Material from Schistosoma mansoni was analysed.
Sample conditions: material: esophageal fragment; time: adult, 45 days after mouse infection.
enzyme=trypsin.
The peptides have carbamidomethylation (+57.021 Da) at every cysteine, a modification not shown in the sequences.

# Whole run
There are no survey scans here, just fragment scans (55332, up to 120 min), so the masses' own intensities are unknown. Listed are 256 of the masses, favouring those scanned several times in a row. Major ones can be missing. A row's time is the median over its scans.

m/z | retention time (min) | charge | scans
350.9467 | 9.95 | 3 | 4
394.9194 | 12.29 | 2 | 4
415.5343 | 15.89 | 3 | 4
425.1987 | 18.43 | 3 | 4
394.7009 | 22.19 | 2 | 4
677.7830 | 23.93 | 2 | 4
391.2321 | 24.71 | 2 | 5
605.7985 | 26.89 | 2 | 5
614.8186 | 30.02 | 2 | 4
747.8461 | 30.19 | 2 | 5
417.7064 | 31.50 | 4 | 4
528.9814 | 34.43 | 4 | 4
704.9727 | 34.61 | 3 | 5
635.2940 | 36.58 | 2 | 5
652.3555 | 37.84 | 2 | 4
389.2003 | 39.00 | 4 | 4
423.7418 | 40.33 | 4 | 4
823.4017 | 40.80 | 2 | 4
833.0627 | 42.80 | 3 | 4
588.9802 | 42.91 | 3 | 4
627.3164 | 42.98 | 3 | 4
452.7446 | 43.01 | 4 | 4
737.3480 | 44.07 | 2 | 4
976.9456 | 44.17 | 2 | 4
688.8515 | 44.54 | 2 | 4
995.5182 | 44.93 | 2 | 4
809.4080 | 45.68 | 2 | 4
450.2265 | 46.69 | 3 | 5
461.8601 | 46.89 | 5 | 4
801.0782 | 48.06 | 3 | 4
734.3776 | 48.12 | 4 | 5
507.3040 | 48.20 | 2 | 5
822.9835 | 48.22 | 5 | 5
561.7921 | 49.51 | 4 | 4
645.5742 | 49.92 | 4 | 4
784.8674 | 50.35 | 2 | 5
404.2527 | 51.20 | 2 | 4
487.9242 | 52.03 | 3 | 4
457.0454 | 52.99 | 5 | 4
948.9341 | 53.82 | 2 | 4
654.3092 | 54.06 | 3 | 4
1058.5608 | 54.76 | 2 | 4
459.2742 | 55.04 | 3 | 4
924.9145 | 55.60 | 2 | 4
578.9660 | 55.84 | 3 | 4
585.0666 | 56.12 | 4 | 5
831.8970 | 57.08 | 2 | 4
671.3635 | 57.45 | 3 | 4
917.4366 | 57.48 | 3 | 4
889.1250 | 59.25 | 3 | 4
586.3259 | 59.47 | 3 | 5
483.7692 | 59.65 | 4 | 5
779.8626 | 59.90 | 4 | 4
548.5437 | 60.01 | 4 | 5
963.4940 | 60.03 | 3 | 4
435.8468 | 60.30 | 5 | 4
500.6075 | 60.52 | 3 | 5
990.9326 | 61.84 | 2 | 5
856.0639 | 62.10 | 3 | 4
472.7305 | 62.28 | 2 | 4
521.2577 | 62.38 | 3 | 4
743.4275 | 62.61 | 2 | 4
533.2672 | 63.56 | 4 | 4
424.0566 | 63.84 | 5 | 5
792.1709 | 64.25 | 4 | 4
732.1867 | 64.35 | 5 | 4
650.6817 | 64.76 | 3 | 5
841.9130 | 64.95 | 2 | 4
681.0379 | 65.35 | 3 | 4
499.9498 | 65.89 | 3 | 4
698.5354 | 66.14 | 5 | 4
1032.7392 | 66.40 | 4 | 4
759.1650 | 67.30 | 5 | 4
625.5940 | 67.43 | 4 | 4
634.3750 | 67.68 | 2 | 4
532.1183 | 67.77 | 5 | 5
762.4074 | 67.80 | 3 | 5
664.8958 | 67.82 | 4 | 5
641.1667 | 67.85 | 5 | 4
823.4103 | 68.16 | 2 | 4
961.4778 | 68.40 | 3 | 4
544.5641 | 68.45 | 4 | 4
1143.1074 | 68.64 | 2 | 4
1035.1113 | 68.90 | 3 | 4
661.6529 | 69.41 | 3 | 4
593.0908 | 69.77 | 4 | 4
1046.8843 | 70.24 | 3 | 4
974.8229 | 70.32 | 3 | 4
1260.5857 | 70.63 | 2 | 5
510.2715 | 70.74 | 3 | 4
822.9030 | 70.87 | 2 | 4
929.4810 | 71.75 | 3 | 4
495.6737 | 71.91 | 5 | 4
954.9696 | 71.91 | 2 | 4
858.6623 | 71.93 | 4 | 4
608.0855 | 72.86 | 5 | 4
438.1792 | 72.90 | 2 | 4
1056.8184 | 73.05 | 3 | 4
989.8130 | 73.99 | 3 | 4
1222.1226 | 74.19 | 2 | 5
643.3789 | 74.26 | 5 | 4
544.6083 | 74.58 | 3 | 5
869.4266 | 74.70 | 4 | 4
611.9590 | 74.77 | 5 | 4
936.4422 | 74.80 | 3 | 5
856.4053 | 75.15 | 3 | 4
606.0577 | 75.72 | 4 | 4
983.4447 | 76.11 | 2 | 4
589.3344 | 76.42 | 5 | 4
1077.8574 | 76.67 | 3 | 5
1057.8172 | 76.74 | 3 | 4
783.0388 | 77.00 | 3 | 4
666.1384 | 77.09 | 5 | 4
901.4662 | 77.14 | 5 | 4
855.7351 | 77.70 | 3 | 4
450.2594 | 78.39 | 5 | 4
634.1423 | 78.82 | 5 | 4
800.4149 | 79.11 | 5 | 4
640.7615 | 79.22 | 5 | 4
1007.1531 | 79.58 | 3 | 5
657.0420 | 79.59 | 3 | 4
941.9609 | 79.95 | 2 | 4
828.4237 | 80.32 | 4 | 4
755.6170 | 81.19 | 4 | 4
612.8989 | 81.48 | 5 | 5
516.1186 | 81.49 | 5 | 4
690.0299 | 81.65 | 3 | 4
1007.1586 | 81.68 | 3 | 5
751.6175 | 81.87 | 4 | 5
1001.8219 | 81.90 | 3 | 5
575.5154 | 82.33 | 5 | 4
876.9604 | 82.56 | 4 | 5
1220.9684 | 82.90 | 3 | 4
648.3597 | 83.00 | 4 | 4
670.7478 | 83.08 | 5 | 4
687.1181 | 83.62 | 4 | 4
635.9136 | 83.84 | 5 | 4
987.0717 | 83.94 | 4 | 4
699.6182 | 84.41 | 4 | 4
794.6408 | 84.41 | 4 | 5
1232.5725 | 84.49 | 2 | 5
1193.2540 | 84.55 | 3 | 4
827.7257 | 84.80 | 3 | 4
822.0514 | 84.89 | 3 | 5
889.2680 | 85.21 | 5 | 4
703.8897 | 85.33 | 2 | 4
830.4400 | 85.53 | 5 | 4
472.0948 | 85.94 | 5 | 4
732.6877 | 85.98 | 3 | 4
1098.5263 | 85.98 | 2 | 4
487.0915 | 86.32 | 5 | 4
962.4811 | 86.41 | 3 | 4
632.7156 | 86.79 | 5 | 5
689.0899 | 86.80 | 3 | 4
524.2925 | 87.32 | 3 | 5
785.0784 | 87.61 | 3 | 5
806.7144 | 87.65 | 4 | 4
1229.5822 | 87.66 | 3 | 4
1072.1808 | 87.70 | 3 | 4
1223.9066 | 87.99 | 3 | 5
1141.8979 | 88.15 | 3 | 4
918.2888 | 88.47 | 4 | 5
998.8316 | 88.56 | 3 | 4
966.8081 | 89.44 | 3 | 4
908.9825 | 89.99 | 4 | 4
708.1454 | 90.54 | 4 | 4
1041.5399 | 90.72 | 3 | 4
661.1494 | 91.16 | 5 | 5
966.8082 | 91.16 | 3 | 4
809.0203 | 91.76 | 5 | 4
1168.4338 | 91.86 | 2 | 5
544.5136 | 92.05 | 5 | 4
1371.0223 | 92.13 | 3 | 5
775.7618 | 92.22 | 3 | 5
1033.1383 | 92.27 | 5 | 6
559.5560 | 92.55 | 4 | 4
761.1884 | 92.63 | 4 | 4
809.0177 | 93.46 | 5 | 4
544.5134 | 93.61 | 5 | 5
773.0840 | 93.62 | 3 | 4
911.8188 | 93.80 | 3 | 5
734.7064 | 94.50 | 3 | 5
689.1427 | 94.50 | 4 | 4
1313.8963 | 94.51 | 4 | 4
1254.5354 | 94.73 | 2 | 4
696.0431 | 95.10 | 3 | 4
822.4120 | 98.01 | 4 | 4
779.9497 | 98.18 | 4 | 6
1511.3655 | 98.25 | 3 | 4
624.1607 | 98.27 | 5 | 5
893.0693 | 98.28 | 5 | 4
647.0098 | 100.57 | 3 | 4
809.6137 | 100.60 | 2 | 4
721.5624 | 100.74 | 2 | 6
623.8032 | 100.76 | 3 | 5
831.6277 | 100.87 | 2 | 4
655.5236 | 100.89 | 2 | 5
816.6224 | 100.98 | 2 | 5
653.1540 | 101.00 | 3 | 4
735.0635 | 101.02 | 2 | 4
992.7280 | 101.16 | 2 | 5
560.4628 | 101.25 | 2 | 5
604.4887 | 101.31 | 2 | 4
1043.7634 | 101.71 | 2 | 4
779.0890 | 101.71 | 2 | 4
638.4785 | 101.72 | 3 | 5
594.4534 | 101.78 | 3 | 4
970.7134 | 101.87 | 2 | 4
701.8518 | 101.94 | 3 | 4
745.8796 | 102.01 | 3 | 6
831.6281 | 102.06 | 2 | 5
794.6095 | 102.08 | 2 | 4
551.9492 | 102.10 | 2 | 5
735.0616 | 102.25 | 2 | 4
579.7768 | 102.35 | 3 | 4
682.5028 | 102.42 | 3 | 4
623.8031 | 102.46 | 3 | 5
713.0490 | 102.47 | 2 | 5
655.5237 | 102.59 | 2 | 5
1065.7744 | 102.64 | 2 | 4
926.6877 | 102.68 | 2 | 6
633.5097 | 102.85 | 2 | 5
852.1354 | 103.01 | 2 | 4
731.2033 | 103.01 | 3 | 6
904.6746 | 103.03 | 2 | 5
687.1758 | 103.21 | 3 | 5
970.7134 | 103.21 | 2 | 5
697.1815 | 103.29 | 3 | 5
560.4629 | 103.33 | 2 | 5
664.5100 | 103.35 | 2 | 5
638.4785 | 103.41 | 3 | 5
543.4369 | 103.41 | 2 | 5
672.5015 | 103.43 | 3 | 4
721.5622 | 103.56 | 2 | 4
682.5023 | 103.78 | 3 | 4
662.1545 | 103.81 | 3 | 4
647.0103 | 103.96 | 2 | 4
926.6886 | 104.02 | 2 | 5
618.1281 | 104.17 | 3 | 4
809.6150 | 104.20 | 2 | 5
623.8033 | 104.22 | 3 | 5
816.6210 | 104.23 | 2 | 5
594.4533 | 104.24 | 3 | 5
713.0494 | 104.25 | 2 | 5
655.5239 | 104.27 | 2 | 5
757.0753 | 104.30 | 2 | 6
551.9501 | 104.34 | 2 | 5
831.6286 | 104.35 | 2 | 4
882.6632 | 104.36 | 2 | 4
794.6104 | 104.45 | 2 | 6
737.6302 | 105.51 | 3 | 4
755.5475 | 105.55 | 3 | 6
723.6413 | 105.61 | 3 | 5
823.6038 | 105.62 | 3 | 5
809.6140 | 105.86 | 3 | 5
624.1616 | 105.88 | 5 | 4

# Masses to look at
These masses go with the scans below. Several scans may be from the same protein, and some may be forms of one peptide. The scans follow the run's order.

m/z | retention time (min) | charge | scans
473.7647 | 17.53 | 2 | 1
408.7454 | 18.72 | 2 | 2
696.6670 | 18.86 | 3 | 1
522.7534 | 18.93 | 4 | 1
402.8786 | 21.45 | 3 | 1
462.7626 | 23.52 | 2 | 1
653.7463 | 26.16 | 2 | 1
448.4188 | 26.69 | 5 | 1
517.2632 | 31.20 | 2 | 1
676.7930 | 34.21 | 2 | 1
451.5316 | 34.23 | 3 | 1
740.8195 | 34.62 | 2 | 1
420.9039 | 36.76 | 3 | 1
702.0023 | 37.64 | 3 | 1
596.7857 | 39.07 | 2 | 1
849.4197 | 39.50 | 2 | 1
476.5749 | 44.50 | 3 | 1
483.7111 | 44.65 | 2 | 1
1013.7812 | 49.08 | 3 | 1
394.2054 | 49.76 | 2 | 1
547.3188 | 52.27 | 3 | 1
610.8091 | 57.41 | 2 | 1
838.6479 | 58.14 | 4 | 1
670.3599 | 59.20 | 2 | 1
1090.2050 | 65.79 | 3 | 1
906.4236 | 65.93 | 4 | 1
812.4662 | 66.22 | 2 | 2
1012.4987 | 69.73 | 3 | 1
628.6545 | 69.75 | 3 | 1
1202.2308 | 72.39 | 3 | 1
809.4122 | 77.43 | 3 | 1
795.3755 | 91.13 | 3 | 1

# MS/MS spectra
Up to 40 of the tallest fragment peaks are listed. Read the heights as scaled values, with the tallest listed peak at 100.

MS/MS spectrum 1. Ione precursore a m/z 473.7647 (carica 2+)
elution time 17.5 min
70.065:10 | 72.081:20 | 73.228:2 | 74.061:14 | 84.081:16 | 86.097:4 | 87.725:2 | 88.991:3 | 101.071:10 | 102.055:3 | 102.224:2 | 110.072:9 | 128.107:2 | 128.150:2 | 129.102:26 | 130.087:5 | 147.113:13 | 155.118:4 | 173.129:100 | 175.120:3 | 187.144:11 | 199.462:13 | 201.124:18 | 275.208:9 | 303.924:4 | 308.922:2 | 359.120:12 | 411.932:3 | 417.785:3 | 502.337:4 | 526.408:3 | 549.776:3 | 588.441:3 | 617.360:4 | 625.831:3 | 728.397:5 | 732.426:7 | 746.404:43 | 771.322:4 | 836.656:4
Proposed sequence: TVEDNLKK (0.99)
Ion assignments:
* 72.081 = imm. V
* 74.061 = a1
* 84.081 = imm. K-NH3
* 86.097 = imm. L/I
* 102.055 = imm. E
* 129.102 = y1-H2O
* 130.087 = y1-NH3
* 147.113 = y1
* 173.129 = a2
* 201.124 = b2
* 275.208 = y2
* 359.120 = int(EDN)
* 502.337 = y4
* 617.360 = y5
* 728.397 = y6-H2O
* 746.404 = y6

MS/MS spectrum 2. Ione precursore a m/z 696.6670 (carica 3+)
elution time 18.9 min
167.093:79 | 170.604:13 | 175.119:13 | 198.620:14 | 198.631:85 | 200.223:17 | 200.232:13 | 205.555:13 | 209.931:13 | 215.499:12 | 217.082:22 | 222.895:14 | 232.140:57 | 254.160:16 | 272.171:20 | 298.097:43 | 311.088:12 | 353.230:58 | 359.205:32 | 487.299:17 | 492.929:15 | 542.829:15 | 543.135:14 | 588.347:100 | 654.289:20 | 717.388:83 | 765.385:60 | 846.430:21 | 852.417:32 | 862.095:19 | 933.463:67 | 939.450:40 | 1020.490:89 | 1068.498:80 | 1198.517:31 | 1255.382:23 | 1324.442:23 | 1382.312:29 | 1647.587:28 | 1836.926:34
Proposed sequence: RPVPEGESSESSEETKSPR (0.99)
Ion assignments:
* 175.119 = y1
* 217.082 = int(ES)
* 254.160 = b2
* 272.171 = y2
* 353.230 = b3
* 359.205 = y3
* 487.299 = y4
* 588.347 = y5
* 717.388 = y6
* 765.385 = b7
* 846.430 = y7
* 852.417 = b8
* 933.463 = y8
* 939.450 = b9
* 1020.490 = y9
* 1068.498 = b10

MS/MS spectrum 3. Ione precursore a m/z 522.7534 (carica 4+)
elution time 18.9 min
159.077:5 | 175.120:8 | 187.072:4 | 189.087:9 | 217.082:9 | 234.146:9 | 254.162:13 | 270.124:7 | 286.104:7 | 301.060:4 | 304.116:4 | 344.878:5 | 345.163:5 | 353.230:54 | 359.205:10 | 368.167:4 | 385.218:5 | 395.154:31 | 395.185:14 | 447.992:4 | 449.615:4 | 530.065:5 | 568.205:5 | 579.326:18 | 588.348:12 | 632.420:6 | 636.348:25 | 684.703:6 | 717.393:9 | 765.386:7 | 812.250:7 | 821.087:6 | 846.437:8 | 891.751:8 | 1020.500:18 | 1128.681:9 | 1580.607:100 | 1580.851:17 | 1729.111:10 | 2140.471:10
The same neutral mass as scan 2, in a different charge state and at about the same time. Shared peaks include that scan's b3, b7, y1, y3, y5, y6, y7 and y9.
Proposed sequence: RPVPEGESSESSEETKSPR (0.99)
Ion assignments:
* 175.120 = y1
* 254.162 = b2
* 286.104 = int(ESS-H2O)
* 304.116 = int(ESS)
* 353.230 = b3
* 359.205 = y3
* 579.326 = b5
* 588.348 = y5
* 636.348 = b6
* 717.393 = y6
* 765.386 = b7
* 846.437 = y7
* 1020.500 = y9

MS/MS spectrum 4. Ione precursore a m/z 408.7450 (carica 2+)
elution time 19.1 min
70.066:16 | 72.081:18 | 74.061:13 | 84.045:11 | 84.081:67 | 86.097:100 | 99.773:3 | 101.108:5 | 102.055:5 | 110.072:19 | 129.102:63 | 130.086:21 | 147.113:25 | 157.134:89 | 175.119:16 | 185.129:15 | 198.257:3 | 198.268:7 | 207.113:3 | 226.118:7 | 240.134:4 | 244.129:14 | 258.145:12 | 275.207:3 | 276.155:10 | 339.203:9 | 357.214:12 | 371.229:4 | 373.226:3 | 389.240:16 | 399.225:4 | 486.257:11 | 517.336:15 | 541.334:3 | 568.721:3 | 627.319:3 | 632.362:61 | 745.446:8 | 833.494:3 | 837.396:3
Proposed sequence: ALDKIEK (0.99)
Ion assignments:
* 84.045 = imm. E-H2O
* 84.081 = imm. K-NH3
* 86.097 = imm. L/I
* 101.108 = imm. K
* 102.055 = imm. E
* 129.102 = y1-H2O
* 130.086 = y1-NH3
* 147.113 = y1
* 157.134 = a2
* 185.129 = b2
* 244.129 = int(DK)
* 258.145 = y2-H2O
* 276.155 = y2
* 357.214 = int(LDK)
* 371.229 = y3-H2O
* 373.226 = y6++
* 389.240 = y3
* 486.257 = int(DKIE)
* 517.336 = y4
* 541.334 = b5
* 632.362 = y5
* 745.446 = y6

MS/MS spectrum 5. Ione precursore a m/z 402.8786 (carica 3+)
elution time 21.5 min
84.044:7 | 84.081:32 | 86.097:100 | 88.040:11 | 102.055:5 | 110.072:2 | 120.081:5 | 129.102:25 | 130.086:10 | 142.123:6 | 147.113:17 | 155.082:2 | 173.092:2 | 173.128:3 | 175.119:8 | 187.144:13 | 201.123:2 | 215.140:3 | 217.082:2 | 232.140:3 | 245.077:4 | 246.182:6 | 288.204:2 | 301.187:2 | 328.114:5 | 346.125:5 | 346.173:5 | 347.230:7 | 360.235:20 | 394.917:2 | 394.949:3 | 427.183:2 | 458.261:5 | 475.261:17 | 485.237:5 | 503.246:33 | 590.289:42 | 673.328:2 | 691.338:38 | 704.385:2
Proposed sequence: KATSDLDETVK (0.99)
Ion assignments:
* 84.044 = imm. E-H2O
* 84.081 = imm. K-NH3
* 86.097 = imm. L/I
* 88.040 = imm. D
* 102.055 = imm. E
* 129.102 = y1-H2O
* 130.086 = y1-NH3
* 147.113 = y1
* 155.082 = int(AT-H2O)
* 173.092 = int(AT)
* 173.128 = int(TV-CO)
* 201.123 = int(TV)
* 217.082 = int(DE-CO)
* 245.077 = int(DE)
* 246.182 = y2
* 301.187 = b3
* 328.114 = int(DET-H2O)
* 346.125 = int(DET)
* 347.230 = y3
* 458.261 = y4-H2O
* 485.237 = b5-H2O
* 503.246 = b5
* 704.385 = y6

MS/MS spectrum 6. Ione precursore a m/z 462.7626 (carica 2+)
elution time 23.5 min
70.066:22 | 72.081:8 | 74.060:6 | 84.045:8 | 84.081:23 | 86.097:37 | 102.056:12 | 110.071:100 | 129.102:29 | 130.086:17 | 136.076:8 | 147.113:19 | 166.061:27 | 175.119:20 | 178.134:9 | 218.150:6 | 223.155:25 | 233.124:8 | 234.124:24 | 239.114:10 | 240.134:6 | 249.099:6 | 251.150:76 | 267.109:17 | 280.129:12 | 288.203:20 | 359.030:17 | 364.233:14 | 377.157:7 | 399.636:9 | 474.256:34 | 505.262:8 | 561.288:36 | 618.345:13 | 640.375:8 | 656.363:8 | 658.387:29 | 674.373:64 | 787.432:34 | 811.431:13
Proposed sequence: LHLSPTEK (0.99)
Ion assignments:
* 70.066 = imm. P
* 74.060 = imm. T
* 84.045 = imm. E-H2O
* 84.081 = imm. K-NH3
* 86.097 = imm. L/I
* 102.056 = imm. E
* 110.071 = imm. H
* 129.102 = y1-H2O
* 130.086 = y1-NH3
* 147.113 = y1
* 223.155 = a2
* 251.150 = b2
* 364.233 = b3
* 474.256 = y4
* 561.288 = y5
* 656.363 = y6-H2O
* 674.373 = y6
* 811.431 = y7

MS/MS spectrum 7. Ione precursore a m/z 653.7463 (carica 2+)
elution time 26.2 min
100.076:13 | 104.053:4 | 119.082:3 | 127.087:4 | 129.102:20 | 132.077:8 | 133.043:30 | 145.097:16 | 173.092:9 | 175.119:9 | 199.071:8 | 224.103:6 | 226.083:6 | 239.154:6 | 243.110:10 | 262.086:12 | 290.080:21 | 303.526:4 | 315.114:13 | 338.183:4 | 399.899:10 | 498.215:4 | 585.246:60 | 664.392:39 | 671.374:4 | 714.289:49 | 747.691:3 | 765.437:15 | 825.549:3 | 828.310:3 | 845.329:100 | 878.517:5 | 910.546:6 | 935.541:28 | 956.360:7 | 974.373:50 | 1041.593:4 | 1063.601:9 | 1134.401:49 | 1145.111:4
Proposed sequence: ATCEMESCYR (0.99)
Ion assignments:
* 104.053 = imm. M
* 133.043 = imm. C(cam)
* 145.097 = a2
* 173.092 = b2
* 175.119 = y1
* 262.086 = int(TC)
* 290.080 = int(CE)
* 315.114 = b3-H2O
* 338.183 = y2
* 498.215 = y3
* 585.246 = y4
* 714.289 = y5
* 828.310 = y6-NH3
* 845.329 = y6
* 956.360 = y7-H2O
* 974.373 = y7
* 1134.401 = y8

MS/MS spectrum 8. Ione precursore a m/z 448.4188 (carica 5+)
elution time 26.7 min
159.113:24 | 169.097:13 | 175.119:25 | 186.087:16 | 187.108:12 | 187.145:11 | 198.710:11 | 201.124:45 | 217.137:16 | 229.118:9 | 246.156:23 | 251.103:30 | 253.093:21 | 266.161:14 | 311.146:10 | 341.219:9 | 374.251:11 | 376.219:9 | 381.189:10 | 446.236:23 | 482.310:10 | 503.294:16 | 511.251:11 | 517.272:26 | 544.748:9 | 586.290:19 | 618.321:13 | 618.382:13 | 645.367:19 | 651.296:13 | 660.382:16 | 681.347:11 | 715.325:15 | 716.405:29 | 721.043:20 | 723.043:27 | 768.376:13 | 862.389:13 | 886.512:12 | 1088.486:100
Proposed sequence: GGAAVDLSVDHKPEDEDEKAR (0.90)
Ion assignments:
* 175.119 = y1
* 186.087 = b3
* 246.156 = y2
* 374.251 = y3
* 381.189 = int(DHK)
* 503.294 = y4
* 544.748 = y9++
* 618.321 = y5
* 862.389 = y7
* 1088.486 = y9

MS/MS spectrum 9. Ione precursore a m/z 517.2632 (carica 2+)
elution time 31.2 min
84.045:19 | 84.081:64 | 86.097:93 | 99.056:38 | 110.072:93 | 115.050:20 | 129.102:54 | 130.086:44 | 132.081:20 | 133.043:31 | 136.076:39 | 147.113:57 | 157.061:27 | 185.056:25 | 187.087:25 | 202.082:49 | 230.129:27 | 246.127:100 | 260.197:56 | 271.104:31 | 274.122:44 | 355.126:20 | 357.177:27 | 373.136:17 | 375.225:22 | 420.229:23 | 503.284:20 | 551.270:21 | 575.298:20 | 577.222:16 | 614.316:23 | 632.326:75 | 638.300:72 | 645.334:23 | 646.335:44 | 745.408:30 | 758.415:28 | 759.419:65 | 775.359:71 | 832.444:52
Proposed sequence: SNSLEQDLK (0.99)
Ion assignments:
* 84.045 = imm. E-H2O
* 84.081 = imm. K-NH3
* 86.097 = imm. L/I
* 129.102 = y1-H2O
* 130.086 = y1-NH3
* 147.113 = y1
* 185.056 = b2-NH3
* 202.082 = b2
* 260.197 = y2
* 271.104 = b3-H2O
* 355.126 = int(EQD-H2O)
* 357.177 = int(QDL)
* 373.136 = int(EQD)
* 375.225 = y3
* 503.284 = y4
* 614.316 = y5-H2O
* 632.326 = y5
* 745.408 = y6
* 832.444 = y7

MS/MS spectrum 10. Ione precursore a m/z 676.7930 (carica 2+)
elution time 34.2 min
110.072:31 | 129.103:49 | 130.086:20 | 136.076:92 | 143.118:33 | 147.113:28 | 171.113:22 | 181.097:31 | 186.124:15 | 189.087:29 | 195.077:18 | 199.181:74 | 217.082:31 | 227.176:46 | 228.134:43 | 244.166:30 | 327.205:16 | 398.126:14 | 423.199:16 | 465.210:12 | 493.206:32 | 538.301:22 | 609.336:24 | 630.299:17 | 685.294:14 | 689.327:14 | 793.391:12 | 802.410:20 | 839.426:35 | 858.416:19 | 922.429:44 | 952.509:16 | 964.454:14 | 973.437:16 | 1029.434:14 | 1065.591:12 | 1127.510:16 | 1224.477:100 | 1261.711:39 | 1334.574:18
Proposed sequence: TDYDSLMDQHK (0.90)
Ion assignments:
* 110.072 = imm. H
* 129.103 = y1-H2O
* 130.086 = y1-NH3
* 136.076 = imm. Y
* 147.113 = y1
* 189.087 = a2
* 217.082 = b2
* 858.416 = y7
* 973.437 = y8

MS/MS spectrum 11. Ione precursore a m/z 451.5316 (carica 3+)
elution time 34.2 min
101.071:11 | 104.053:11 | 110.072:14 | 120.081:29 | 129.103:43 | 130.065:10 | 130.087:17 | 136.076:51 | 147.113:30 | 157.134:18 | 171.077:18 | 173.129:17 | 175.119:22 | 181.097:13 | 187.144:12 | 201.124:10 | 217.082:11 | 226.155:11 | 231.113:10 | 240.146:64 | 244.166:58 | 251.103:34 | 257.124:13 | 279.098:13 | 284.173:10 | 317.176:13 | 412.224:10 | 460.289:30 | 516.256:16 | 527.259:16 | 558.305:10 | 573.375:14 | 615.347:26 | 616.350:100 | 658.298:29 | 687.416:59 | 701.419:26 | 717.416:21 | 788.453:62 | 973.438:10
Same neutral mass as scan 10, at another charge and at about the same time. The peaks in common include scan 10's b2, y1 and y8.
Proposed sequence: TDYDSLMDQHK (0.99)
Ion assignments:
* 101.071 = imm. Q
* 104.053 = imm. M
* 110.072 = imm. H
* 129.103 = y1-H2O
* 130.087 = y1-NH3
* 136.076 = imm. Y
* 147.113 = y1
* 217.082 = b2
* 284.173 = y2
* 412.224 = y3
* 527.259 = y4
* 658.298 = y5
* 973.438 = y8

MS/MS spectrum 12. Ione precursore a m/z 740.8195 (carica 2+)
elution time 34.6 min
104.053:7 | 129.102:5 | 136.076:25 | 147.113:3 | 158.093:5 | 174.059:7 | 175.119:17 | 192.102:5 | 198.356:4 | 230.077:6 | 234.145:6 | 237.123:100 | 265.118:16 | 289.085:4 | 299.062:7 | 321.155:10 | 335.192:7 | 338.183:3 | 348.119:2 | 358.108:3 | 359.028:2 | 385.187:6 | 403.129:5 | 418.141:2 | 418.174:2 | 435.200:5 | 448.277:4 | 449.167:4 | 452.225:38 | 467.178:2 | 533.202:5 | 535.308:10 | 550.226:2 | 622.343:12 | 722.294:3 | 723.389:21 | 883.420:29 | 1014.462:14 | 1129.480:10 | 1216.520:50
Proposed sequence: TYSDMCTSSLTSK (0.99)
Ion assignments:
* 104.053 = imm. M
* 129.102 = y1-H2O
* 136.076 = imm. Y
* 147.113 = y1
* 234.145 = y2
* 237.123 = a2
* 265.118 = b2
* 335.192 = y3
* 448.277 = y4
* 449.167 = b4-H2O
* 467.178 = b4
* 535.308 = y5
* 622.343 = y6
* 723.389 = y7
* 883.420 = y8
* 1014.462 = y9
* 1129.480 = y10
* 1216.520 = y11

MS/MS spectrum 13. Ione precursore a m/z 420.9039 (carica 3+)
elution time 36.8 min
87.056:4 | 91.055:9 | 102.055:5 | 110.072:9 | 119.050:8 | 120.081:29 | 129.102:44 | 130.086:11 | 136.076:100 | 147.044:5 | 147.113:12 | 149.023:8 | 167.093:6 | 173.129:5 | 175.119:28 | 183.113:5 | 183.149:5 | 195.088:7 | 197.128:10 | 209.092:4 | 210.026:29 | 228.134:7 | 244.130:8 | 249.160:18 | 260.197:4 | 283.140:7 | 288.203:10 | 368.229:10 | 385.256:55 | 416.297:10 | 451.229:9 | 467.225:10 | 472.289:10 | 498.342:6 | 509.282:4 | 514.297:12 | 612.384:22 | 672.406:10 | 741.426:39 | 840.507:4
Proposed sequence: YLDKENLPIR (0.99)
Ion assignments:
* 87.056 = imm. N
* 102.055 = imm. E
* 136.076 = imm. Y
* 175.119 = y1
* 228.134 = int(NL)
* 244.130 = int(DK)
* 249.160 = a2
* 288.203 = y2
* 368.229 = y3-NH3
* 385.256 = y3
* 498.342 = y4
* 612.384 = y5
* 741.426 = y6

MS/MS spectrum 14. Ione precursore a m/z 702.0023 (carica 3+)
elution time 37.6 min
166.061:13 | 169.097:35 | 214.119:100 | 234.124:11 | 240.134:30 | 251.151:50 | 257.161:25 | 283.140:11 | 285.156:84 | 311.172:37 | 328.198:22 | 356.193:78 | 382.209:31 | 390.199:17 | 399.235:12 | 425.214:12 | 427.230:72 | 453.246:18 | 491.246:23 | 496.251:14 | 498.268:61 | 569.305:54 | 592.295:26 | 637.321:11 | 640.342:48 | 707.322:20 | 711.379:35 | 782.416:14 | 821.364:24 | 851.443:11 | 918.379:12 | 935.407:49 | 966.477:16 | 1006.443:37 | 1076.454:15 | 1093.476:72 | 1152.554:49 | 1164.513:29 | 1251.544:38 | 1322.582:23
Proposed sequence: AAAAAAAAAAAASASANNDTTNEK (0.99)
Ion assignments:
* 214.119 = b3
* 257.161 = a4
* 285.156 = b4
* 328.198 = a5
* 356.193 = b5
* 390.199 = y3
* 399.235 = a6
* 427.230 = b6
* 491.246 = y4
* 498.268 = b7
* 569.305 = b8
* 592.295 = y5
* 640.342 = b9
* 707.322 = y6
* 711.379 = b10
* 782.416 = b11
* 821.364 = y7
* 918.379 = y8-NH3
* 935.407 = y8
* 1006.443 = y9
* 1076.454 = y10-NH3
* 1093.476 = y10
* 1164.513 = y11
* 1251.544 = y12
* 1322.582 = y13

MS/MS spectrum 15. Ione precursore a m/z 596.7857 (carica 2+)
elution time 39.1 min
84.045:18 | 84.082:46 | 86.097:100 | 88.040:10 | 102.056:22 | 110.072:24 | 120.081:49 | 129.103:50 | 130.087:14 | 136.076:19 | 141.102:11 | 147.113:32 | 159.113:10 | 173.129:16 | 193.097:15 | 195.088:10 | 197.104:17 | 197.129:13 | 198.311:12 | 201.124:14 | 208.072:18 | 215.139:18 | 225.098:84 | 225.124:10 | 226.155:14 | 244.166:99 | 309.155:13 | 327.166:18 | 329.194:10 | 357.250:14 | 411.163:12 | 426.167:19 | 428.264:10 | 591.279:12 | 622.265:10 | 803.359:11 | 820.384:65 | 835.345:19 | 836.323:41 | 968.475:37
Proposed sequence: SHGEYFDLPK (0.99)
Ion assignments:
* 84.045 = imm. E-H2O
* 84.082 = imm. K-NH3
* 86.097 = imm. L/I
* 88.040 = imm. D
* 102.056 = imm. E
* 110.072 = imm. H
* 120.081 = imm. F
* 129.103 = y1-H2O
* 130.087 = y1-NH3
* 136.076 = imm. Y
* 147.113 = y1
* 195.088 = int(HG)
* 197.104 = a2
* 225.098 = b2
* 226.155 = y2-H2O
* 244.166 = y2
* 357.250 = y3
* 411.163 = b4
* 426.167 = int(YFD)
* 836.323 = b7
* 968.475 = y8

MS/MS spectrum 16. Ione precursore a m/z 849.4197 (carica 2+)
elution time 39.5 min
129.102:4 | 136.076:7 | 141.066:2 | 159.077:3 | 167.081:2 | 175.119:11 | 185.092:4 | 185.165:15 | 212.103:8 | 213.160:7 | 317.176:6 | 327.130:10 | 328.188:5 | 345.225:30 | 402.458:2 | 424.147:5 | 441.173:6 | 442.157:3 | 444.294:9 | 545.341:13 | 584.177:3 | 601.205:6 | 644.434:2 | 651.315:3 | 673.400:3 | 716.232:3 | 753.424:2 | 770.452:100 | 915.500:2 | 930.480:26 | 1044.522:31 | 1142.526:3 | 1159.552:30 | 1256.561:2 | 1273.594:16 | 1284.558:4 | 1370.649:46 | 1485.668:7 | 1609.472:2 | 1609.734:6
Proposed sequence: VLDPNDNCPQTVGIR (0.99)
Ion assignments:
* 175.119 = y1
* 185.165 = a2
* 212.103 = int(PN)
* 213.160 = b2
* 327.130 = int(DPN)
* 328.188 = b3
* 345.225 = y3
* 441.173 = int(PNDN)
* 442.157 = int(DPND)
* 444.294 = y4
* 545.341 = y5
* 601.205 = int(PNDNC)
* 673.400 = y6
* 753.424 = y7-NH3
* 770.452 = y7
* 930.480 = y8
* 1044.522 = y9
* 1142.526 = y10-NH3
* 1159.552 = y10
* 1256.561 = y11-NH3
* 1273.594 = y11
* 1370.649 = y12
* 1485.668 = y13

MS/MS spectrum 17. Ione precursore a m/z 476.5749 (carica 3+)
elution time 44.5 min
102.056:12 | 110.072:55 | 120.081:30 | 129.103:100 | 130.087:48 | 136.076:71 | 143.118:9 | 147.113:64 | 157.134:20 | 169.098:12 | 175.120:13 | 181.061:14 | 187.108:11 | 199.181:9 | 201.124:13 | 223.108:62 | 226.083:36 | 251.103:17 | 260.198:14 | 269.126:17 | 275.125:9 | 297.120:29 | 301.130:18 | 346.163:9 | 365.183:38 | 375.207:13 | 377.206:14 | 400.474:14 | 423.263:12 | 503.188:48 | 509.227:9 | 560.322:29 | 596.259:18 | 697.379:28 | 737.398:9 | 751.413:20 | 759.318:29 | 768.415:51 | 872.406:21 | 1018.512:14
Proposed sequence: (-17.03)-QNALSYAHHYLK (0.99)
Ion assignments:
* 110.072 = imm. H
* 129.103 = y1-H2O
* 130.087 = y1-NH3
* 136.076 = imm. Y
* 147.113 = y1
* 201.124 = int(LS)
* 223.108 = int(SY-CO)
* 226.083 = b2
* 251.103 = int(SY)
* 260.198 = y2
* 269.126 = a3
* 275.125 = int(HH)
* 297.120 = b3
* 301.130 = int(HY)
* 346.163 = int(AHH)
* 423.263 = y3
* 509.227 = int(YAHH)
* 560.322 = y4
* 697.379 = y5
* 768.415 = y6
* 1018.512 = y8

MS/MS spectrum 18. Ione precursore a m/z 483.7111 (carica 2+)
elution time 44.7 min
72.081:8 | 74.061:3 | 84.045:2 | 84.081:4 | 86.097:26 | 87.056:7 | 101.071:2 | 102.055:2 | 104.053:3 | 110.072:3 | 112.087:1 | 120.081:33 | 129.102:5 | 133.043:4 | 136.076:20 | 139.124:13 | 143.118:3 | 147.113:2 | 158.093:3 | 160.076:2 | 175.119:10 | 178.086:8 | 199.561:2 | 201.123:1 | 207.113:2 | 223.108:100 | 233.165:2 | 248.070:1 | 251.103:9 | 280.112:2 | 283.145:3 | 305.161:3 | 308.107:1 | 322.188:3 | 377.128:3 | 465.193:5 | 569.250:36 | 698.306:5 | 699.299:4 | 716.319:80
Proposed sequence: SYFSCFR (0.95)
Ion assignments:
* 112.087 = imm. R-NH3
* 120.081 = imm. F
* 133.043 = imm. C(cam)
* 136.076 = imm. Y
* 158.093 = y1-NH3
* 175.119 = y1
* 223.108 = a2
* 248.070 = int(SC)
* 251.103 = b2
* 280.112 = int(CF-CO)
* 305.161 = y2-NH3
* 308.107 = int(CF)
* 322.188 = y2
* 465.193 = y3-NH3
* 569.250 = y4
* 698.306 = y5-H2O
* 699.299 = y5-NH3
* 716.319 = y5

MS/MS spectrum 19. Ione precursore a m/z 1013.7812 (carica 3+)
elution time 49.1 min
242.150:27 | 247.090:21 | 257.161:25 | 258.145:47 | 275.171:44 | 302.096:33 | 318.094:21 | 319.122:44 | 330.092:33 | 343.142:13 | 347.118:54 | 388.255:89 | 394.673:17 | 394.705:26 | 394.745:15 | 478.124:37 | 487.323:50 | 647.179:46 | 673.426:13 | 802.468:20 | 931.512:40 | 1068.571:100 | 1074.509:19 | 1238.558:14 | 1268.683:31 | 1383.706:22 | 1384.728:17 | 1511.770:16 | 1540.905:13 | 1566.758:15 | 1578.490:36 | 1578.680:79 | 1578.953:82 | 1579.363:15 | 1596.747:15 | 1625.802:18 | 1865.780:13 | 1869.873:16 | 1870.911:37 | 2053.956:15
Proposed sequence: WCSDDVENYGSTNQDSLHEESVVLQK (0.99)
Ion assignments:
* 242.150 = int(LQ)
* 257.161 = y2-H2O
* 258.145 = y2-NH3
* 275.171 = y2
* 318.094 = int(SDD)
* 319.122 = a2
* 347.118 = b2
* 388.255 = y3
* 478.124 = int(CSDD)
* 487.323 = y4
* 673.426 = y6
* 802.468 = y7
* 931.512 = y8
* 1068.571 = y9
* 1074.509 = y19++
* 1268.683 = y11
* 1383.706 = y12
* 1511.770 = y13
* 1625.802 = y14
* 1870.911 = y17

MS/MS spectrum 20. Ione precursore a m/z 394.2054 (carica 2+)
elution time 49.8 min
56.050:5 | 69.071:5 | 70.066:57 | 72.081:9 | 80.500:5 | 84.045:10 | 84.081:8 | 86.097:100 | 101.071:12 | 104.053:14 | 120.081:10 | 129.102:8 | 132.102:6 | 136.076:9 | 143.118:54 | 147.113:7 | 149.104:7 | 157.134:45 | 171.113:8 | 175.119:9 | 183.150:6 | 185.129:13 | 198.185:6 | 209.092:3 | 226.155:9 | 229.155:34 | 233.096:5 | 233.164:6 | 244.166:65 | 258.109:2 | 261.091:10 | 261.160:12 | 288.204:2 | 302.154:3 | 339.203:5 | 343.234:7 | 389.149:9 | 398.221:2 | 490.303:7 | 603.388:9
Proposed sequence: GIMEQPI (0.95)
Ion assignments:
* 70.066 = imm. P
* 84.045 = imm. E-H2O
* 86.097 = imm. L/I
* 101.071 = imm. Q
* 104.053 = imm. M
* 132.102 = y1
* 143.118 = a2
* 171.113 = b2
* 229.155 = y2
* 233.096 = int(ME-CO)
* 258.109 = int(EQ)
* 261.091 = int(ME)
* 302.154 = b3
* 339.203 = y3-H2O
* 389.149 = int(MEQ)

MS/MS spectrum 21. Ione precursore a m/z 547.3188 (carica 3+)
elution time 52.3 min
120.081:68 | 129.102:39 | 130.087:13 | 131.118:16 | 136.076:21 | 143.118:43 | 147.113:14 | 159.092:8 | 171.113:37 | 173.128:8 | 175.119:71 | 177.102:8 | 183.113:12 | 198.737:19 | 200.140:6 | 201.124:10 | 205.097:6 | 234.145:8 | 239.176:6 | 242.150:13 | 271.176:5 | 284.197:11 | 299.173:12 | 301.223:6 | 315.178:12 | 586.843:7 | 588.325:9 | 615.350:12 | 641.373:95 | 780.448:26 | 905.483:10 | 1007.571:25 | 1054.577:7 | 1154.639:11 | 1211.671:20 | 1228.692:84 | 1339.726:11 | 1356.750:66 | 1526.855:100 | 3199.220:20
Proposed sequence: LGLQGFNIRPGQAIR (0.90)
Ion assignments:
* 120.081 = imm. F
* 143.118 = a2
* 171.113 = b2
* 175.119 = y1
* 177.102 = int(GF-CO)
* 205.097 = int(GF)
* 242.150 = int(LQ)
* 271.176 = y2-NH3
* 284.197 = b3
* 299.173 = int(GLQ)
* 641.373 = y6
* 780.448 = y7-NH3
* 1007.571 = y9-NH3
* 1154.639 = y10-NH3
* 1211.671 = y11-NH3
* 1228.692 = y11
* 1339.726 = y12-NH3
* 1356.750 = y12
* 1526.855 = y14

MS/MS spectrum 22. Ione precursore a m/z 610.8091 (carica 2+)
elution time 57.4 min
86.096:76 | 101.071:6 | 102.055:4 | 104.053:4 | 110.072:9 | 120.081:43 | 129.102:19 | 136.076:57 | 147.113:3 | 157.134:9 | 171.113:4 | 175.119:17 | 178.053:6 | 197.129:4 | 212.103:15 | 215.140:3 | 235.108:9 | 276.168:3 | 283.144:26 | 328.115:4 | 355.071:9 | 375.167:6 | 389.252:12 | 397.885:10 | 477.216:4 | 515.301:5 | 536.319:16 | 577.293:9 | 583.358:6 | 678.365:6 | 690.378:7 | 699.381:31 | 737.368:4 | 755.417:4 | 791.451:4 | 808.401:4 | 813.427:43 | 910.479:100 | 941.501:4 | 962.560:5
Proposed sequence: FYPNYFLTR (0.99)
Ion assignments:
* 86.096 = imm. L/I
* 120.081 = imm. F
* 136.076 = imm. Y
* 175.119 = y1
* 197.129 = int(LT-H2O)
* 212.103 = int(PN)
* 215.140 = int(LT)
* 276.168 = y2
* 283.144 = a2
* 375.167 = int(YPN)
* 389.252 = y3
* 536.319 = y4
* 699.381 = y5
* 813.427 = y6
* 910.479 = y7

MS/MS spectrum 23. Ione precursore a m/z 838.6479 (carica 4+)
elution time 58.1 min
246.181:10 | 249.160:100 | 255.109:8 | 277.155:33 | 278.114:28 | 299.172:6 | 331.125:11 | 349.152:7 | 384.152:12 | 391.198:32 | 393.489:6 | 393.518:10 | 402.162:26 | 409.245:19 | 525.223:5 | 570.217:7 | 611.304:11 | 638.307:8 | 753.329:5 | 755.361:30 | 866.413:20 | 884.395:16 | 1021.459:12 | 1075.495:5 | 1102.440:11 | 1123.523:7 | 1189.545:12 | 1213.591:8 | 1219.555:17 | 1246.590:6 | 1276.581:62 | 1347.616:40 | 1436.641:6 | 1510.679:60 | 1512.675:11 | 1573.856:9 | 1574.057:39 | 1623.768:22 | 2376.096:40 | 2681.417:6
Proposed sequence: IYNASENAIDLSNWHLYAGPTHEGSSDYVK (0.90)
Ion assignments:
* 246.181 = y2
* 249.160 = a2
* 277.155 = b2
* 278.114 = int(YN)
* 299.172 = int(NAI)
* 331.125 = int(SEN)
* 349.152 = int(YNA)
* 391.198 = b3
* 402.162 = int(NASE)
* 409.245 = y3
* 525.223 = int(SNWH)
* 611.304 = y5
* 755.361 = y7
* 866.413 = b23+++
* 884.395 = y8
* 1021.459 = y9
* 1219.555 = y11
* 1276.581 = y12
* 1347.616 = y13
* 1510.679 = y14
* 1623.768 = y15
* 2376.096 = y21

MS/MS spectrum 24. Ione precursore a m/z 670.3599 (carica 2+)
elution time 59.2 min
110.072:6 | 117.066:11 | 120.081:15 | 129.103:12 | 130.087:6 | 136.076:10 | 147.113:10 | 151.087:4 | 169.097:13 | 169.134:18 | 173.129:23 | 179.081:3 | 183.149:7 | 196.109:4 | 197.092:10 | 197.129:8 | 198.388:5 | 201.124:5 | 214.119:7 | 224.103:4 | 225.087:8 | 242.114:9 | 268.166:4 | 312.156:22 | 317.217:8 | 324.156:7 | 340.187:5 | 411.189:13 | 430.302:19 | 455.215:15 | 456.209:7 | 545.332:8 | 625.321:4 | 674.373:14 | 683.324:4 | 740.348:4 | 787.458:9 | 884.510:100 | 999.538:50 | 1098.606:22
Proposed sequence: no reliable match

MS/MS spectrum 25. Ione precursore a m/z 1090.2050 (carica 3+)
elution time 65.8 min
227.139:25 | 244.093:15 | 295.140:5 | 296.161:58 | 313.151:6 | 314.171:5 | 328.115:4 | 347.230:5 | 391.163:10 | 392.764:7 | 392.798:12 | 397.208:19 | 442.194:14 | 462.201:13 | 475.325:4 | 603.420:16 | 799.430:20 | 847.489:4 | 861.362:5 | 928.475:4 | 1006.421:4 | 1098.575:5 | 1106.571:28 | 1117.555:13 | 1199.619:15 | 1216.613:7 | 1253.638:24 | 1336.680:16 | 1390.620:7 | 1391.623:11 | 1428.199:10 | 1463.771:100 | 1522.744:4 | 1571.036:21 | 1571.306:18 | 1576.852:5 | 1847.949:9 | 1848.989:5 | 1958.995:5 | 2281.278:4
Proposed sequence: (+42.01)-ALSTPSQEYSWQGTNLPLFGSDEDKKVTK (0.90)
Ion assignments:
* 227.139 = b2
* 295.140 = int(PSQ-H2O)
* 296.161 = b3-H2O
* 313.151 = int(PSQ)
* 314.171 = b3
* 347.230 = y3
* 397.208 = b4-H2O
* 442.194 = int(PSQE)
* 475.325 = y4
* 603.420 = y5
* 847.489 = y7
* 1106.571 = y10
* 1253.638 = y11
* 1463.771 = y13
* 1576.852 = y14
* 1848.989 = y17

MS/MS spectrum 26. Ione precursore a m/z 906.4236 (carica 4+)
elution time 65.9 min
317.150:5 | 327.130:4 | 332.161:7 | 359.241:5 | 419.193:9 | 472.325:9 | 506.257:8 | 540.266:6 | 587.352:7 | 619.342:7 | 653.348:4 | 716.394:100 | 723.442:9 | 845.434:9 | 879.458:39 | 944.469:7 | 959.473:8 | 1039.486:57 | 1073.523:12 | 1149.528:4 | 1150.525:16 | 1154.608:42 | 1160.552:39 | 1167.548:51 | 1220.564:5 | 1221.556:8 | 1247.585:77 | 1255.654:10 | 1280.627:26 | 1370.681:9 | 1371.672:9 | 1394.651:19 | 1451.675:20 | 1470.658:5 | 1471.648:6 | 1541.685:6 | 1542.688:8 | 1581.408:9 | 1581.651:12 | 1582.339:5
Proposed sequence: QQSFESYLHDVDLDHTGAN(+0.98)AIIQCYPLTTER (0.30); Q(+0.98)QSFESYLHDVDLDHTGANAIIQCYPLTTER (0.20); QQ(+0.98)SFESYLHDVDLDHTGANAIIQCYPLTTER (0.05)
Ion assignments under the best match:
* 327.130 = b3-NH3
* 506.257 = y4
* 619.342 = y5
* 716.394 = y6
* 879.458 = y7
* 1039.486 = y8
* 1149.528 = y9-H2O
* 1150.525 = y9-NH3
* 1167.548 = y9
* 1280.627 = y10

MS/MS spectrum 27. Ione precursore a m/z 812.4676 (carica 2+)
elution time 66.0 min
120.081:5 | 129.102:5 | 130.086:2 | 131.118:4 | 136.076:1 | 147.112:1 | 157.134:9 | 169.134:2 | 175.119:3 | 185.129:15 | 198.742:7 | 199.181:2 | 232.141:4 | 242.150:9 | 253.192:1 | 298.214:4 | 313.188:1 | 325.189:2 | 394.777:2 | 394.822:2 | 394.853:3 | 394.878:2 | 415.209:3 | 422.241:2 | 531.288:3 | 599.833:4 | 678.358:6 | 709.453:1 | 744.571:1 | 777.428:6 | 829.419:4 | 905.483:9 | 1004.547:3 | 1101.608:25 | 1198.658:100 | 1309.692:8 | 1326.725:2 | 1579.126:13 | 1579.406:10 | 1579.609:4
Proposed sequence: ALIQPPVQVFGLEGR (0.99)
Ion assignments:
* 120.081 = imm. F
* 157.134 = a2
* 175.119 = y1
* 185.129 = b2
* 232.141 = y2
* 242.150 = int(IQ)
* 298.214 = b3
* 325.189 = int(PVQ)
* 422.241 = int(QPPV)
* 531.288 = y5
* 599.833 = y11++
* 678.358 = y6
* 777.428 = y7
* 905.483 = y8
* 1004.547 = y9
* 1101.608 = y10
* 1198.658 = y11
* 1309.692 = y12-NH3
* 1326.725 = y12

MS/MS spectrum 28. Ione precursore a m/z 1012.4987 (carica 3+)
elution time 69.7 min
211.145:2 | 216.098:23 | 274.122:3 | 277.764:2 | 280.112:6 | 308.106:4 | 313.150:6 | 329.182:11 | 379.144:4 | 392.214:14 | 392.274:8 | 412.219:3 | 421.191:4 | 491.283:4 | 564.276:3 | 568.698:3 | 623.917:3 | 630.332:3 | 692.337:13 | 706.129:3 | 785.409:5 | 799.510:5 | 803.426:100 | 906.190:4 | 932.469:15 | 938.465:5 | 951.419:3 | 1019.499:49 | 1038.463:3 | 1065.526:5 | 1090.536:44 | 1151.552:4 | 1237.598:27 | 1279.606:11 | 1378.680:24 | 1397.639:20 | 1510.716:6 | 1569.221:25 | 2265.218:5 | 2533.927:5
Proposed sequence: SQIMQPHSELQVFLCFASEPSQVSSAK (0.90)
Ion assignments:
* 216.098 = b2
* 274.122 = int(LC)
* 280.112 = int(CF-CO)
* 308.106 = int(CF)
* 313.150 = int(PSQ)
* 329.182 = b3
* 379.144 = int(CFA)
* 392.214 = y4
* 412.219 = int(PSQV)
* 421.191 = int(FLC)
* 491.283 = y5
* 564.276 = int(PHSEL)
* 692.337 = int(PHSELQ)
* 785.409 = y8-H2O
* 803.426 = y8
* 932.469 = y9
* 1019.499 = y10
* 1038.463 = b9
* 1090.536 = y11
* 1151.552 = b10
* 1237.598 = y12
* 1279.606 = b11
* 1378.680 = b12
* 1397.639 = y13
* 1510.716 = y14

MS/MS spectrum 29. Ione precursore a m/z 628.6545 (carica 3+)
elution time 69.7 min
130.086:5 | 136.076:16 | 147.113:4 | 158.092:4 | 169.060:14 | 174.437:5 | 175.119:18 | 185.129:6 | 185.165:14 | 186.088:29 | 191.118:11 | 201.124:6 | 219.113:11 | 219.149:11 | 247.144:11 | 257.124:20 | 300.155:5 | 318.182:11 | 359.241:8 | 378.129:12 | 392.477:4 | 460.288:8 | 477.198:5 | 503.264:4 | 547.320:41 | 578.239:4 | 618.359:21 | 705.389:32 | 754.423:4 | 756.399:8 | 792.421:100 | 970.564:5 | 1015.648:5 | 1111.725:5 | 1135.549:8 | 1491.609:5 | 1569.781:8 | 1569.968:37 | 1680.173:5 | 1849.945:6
Proposed sequence: GQAFVVFDDISSASTALR (0.99)
Ion assignments:
* 158.092 = a2
* 169.060 = b2-NH3
* 175.119 = y1
* 185.129 = int(AL)
* 186.088 = b2
* 191.118 = int(AF-CO)
* 201.124 = int(IS)
* 219.113 = int(AF)
* 219.149 = int(FV-CO)
* 247.144 = int(FV)
* 257.124 = b3
* 318.182 = int(AFV)
* 359.241 = y3
* 378.129 = int(FDD)
* 460.288 = y4
* 477.198 = int(VFDD)
* 503.264 = b5
* 547.320 = y5
* 618.359 = y6
* 705.389 = y7
* 792.421 = y8
* 1135.549 = y11

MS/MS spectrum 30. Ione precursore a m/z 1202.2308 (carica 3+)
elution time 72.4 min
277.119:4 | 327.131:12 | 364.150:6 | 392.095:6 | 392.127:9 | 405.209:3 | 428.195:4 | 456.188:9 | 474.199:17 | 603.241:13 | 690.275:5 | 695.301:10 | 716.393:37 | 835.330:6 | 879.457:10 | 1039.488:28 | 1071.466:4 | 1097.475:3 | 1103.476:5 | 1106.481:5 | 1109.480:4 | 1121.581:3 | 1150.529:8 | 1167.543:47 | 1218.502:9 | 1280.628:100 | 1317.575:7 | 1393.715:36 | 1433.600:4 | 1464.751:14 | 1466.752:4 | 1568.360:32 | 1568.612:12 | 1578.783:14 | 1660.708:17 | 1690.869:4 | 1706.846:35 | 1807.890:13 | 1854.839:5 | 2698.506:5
Proposed sequence: (-17.03)-QQSFESYLHDVDLDHTGANAIIQCYPLTTER (0.99)
Ion assignments:
* 277.119 = int(FE)
* 327.131 = b3
* 364.150 = int(SFE)
* 405.209 = y3
* 456.188 = b4-H2O
* 474.199 = b4
* 603.241 = b5
* 690.275 = b6
* 716.393 = y6
* 835.330 = b7-H2O
* 879.457 = y7
* 1039.488 = y8
* 1097.475 = b20-H2O++
* 1103.476 = b9
* 1106.481 = b20++
* 1150.529 = y9-NH3
* 1167.543 = y9
* 1218.502 = b10
* 1280.628 = y10
* 1317.575 = b11
* 1393.715 = y11
* 1464.751 = y12
* 1578.783 = y13
* 1660.708 = b14
* 1706.846 = y15
* 1807.890 = y16

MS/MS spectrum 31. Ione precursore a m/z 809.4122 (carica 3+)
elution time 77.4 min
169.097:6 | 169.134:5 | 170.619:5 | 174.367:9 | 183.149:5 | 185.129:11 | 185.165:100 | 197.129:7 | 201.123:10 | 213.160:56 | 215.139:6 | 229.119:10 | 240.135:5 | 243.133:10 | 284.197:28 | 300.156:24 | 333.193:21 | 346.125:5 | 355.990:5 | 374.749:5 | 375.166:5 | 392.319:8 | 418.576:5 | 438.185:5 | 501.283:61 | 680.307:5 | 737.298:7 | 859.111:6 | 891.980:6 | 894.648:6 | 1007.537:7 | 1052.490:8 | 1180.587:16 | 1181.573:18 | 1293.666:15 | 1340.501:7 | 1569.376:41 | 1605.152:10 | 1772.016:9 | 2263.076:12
Proposed sequence: VLALDITDEYLKDYCLPAWK (0.90)
Ion assignments:
* 169.097 = int(PA)
* 185.129 = int(LA)
* 185.165 = a2
* 197.129 = int(IT-H2O)
* 201.123 = int(LD-CO)
* 213.160 = b2
* 215.139 = int(IT)
* 229.119 = int(LD)
* 284.197 = b3
* 300.156 = int(ALD)
* 333.193 = y2
* 346.125 = int(TDE)
* 501.283 = y4
* 1052.490 = y8
* 1180.587 = y9
* 1293.666 = y10

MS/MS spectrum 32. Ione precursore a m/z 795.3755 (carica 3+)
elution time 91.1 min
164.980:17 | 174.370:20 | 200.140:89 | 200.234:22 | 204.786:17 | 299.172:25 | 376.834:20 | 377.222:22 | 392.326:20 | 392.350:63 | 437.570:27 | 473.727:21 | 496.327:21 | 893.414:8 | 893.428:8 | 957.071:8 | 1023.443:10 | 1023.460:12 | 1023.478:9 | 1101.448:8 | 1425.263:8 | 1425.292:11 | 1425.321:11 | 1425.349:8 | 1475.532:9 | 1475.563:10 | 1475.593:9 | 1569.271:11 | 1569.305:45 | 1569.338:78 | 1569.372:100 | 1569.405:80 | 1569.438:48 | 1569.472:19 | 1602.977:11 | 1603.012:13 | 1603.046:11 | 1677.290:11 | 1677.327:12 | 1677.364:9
Proposed sequence: NIAETFEDLSQLMNNASEMVK (0.45)
Ion assignments:
* 200.140 = a2
* 299.172 = b3
* 377.222 = y3
* 1023.460 = y9

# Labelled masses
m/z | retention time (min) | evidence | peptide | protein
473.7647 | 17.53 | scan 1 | TVEDNLKK | LTD domain-containing protein (A0A5K4FB57)
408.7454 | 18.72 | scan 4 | ALDKIEK | Oligomycin sensitivity conferral protein (G4LWT1)
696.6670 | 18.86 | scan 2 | RPVPEGESSESSEETKSPR | LTD domain-containing protein (A0A5K4FB57)
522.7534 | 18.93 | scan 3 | RPVPEGESSESSEETKSPR | LTD domain-containing protein (A0A5K4FB57)
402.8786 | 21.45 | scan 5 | KATSDLDETVK | LTD domain-containing protein (A0A5K4FB57)
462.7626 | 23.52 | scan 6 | LHLSPTEK | LTD domain-containing protein (A0A5K4FB57)
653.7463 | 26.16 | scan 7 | ATCEMESCYR | LTD domain-containing protein (A0A5K4FB57)
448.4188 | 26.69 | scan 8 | GGAAVDLSVDHKPEDEDEKAR | protein-serine/threonine phosphatase (A0A3Q0KSI8)
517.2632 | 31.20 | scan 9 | SNSLEQDLK | LTD domain-containing protein (A0A5K4FB57)
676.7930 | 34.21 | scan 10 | TDYDSLMDQHK | LTD domain-containing protein (A0A5K4FB57)
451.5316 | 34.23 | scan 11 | TDYDSLMDQHK | LTD domain-containing protein (A0A5K4FB57)
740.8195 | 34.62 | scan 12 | TYSDMCTSSLTSK | LTD domain-containing protein (A0A5K4FB57)
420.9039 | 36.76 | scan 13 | YLDKENLPIR | Vacuolar protein-sorting-associated protein 36 (G4VK07)
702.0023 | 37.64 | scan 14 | AAAAAAAAAAAASASANNDTTNEK | Putative small nuclear ribonucleoprotein U1a,U2b (G4VK63)
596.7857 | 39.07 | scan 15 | SHGEYFDLPK | LTD domain-containing protein (A0A5K4FB57)
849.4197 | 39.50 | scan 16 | VLDPNDNCPQTVGIR | O-methyltransferase (A0A5K4F6Z2)
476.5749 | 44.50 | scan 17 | (-17.03)-QNALSYAHHYLK | Putative gelsolin (A0A3Q0KUI2)
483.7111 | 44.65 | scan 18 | SYFSCFR | Putative gelsolin (A0A3Q0KUI2)
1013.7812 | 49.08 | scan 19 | WCSDDVENYGSTNQDSLHEESVVLQK | Vacuolar protein-sorting-associated protein 36 (G4VK07)
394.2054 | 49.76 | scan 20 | GIMEQPI | Oligomycin sensitivity conferral protein (G4LWT1)
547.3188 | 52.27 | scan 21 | LGLQGFNIRPGQAIR | Putative small nuclear ribonucleoprotein U1a,U2b (G4VK63)
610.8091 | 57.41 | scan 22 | FYPNYFLTR | Vacuolar protein-sorting-associated protein 36 (G4VK07)
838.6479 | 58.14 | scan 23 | IYNASENAIDLSNWHLYAGPTHEGSSDYVK | LTD domain-containing protein (A0A5K4FB57)
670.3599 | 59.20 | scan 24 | unassigned | -
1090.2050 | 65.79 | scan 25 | (+42.01)-ALSTPSQEYSWQGTNLPLFGSDEDKKVTK | Putative gelsolin (A0A3Q0KUI2)
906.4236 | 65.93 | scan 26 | QQSFESYLHDVDLDHTGAN(+0.98)AIIQCYPLTTER (only a guess) | LTD domain-containing protein (A0A5K4FB57), if the peptide is right
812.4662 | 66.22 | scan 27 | ALIQPPVQVFGLEGR | Oligomycin sensitivity conferral protein (G4LWT1)
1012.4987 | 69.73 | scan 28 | SQIMQPHSELQVFLCFASEPSQVSSAK | LTD domain-containing protein (A0A5K4FB57)
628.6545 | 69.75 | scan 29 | GQAFVVFDDISSASTALR | Putative small nuclear ribonucleoprotein U1a,U2b (G4VK63)
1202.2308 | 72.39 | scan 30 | (-17.03)-QQSFESYLHDVDLDHTGANAIIQCYPLTTER | LTD domain-containing protein (A0A5K4FB57)
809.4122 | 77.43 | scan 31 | VLALDITDEYLKDYCLPAWK | O-methyltransferase (A0A5K4F6Z2)
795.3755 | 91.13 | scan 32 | NIAETFEDLSQLMNNASEMVK (only a guess) | Vacuolar protein-sorting-associated protein 36 (G4VK07), if the peptide is right

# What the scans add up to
- Scans 1, 2, 3, 5, 6, 7, 9, 10, 11, 12, 15, 23, 28 and 30: 12 peptides of LTD domain-containing protein (A0A5K4FB57). These scans cover residues 16-34, 124-134, 172-182, 284-292, 393-400, 418-461, 523-552, 559-585, 622-631, 674-681 and 699-708 of its 739 residues. Scan 26 may belong here too.
- Scans 4, 20 and 27: 3 peptides of Oligomycin sensitivity conferral protein (G4LWT1). These scans cover residues 17-31, 45-51 and 199-205 of its 205 residues.
- Scans 13, 19 and 22: 3 peptides of Vacuolar protein-sorting-associated protein 36 (G4VK07). These scans cover residues 6-31, 357-366 and 441-449 of its 451 residues. Scan 32 may belong here too.
- Scans 14, 21 and 29: 3 peptides of Putative small nuclear ribonucleoprotein U1a,U2b (G4VK63). These scans cover residues 101-118, 199-222 and 308-322 of its 328 residues.
- Scans 16 and 31: 2 peptides of O-methyltransferase (A0A5K4F6Z2). These scans cover residues 117-136 and 207-221 of its 250 residues.
- Scans 17, 18 and 25: 3 peptides of Putative gelsolin (A0A3Q0KUI2). These scans cover residues 2-30, 140-146 and 327-338 of its 373 residues.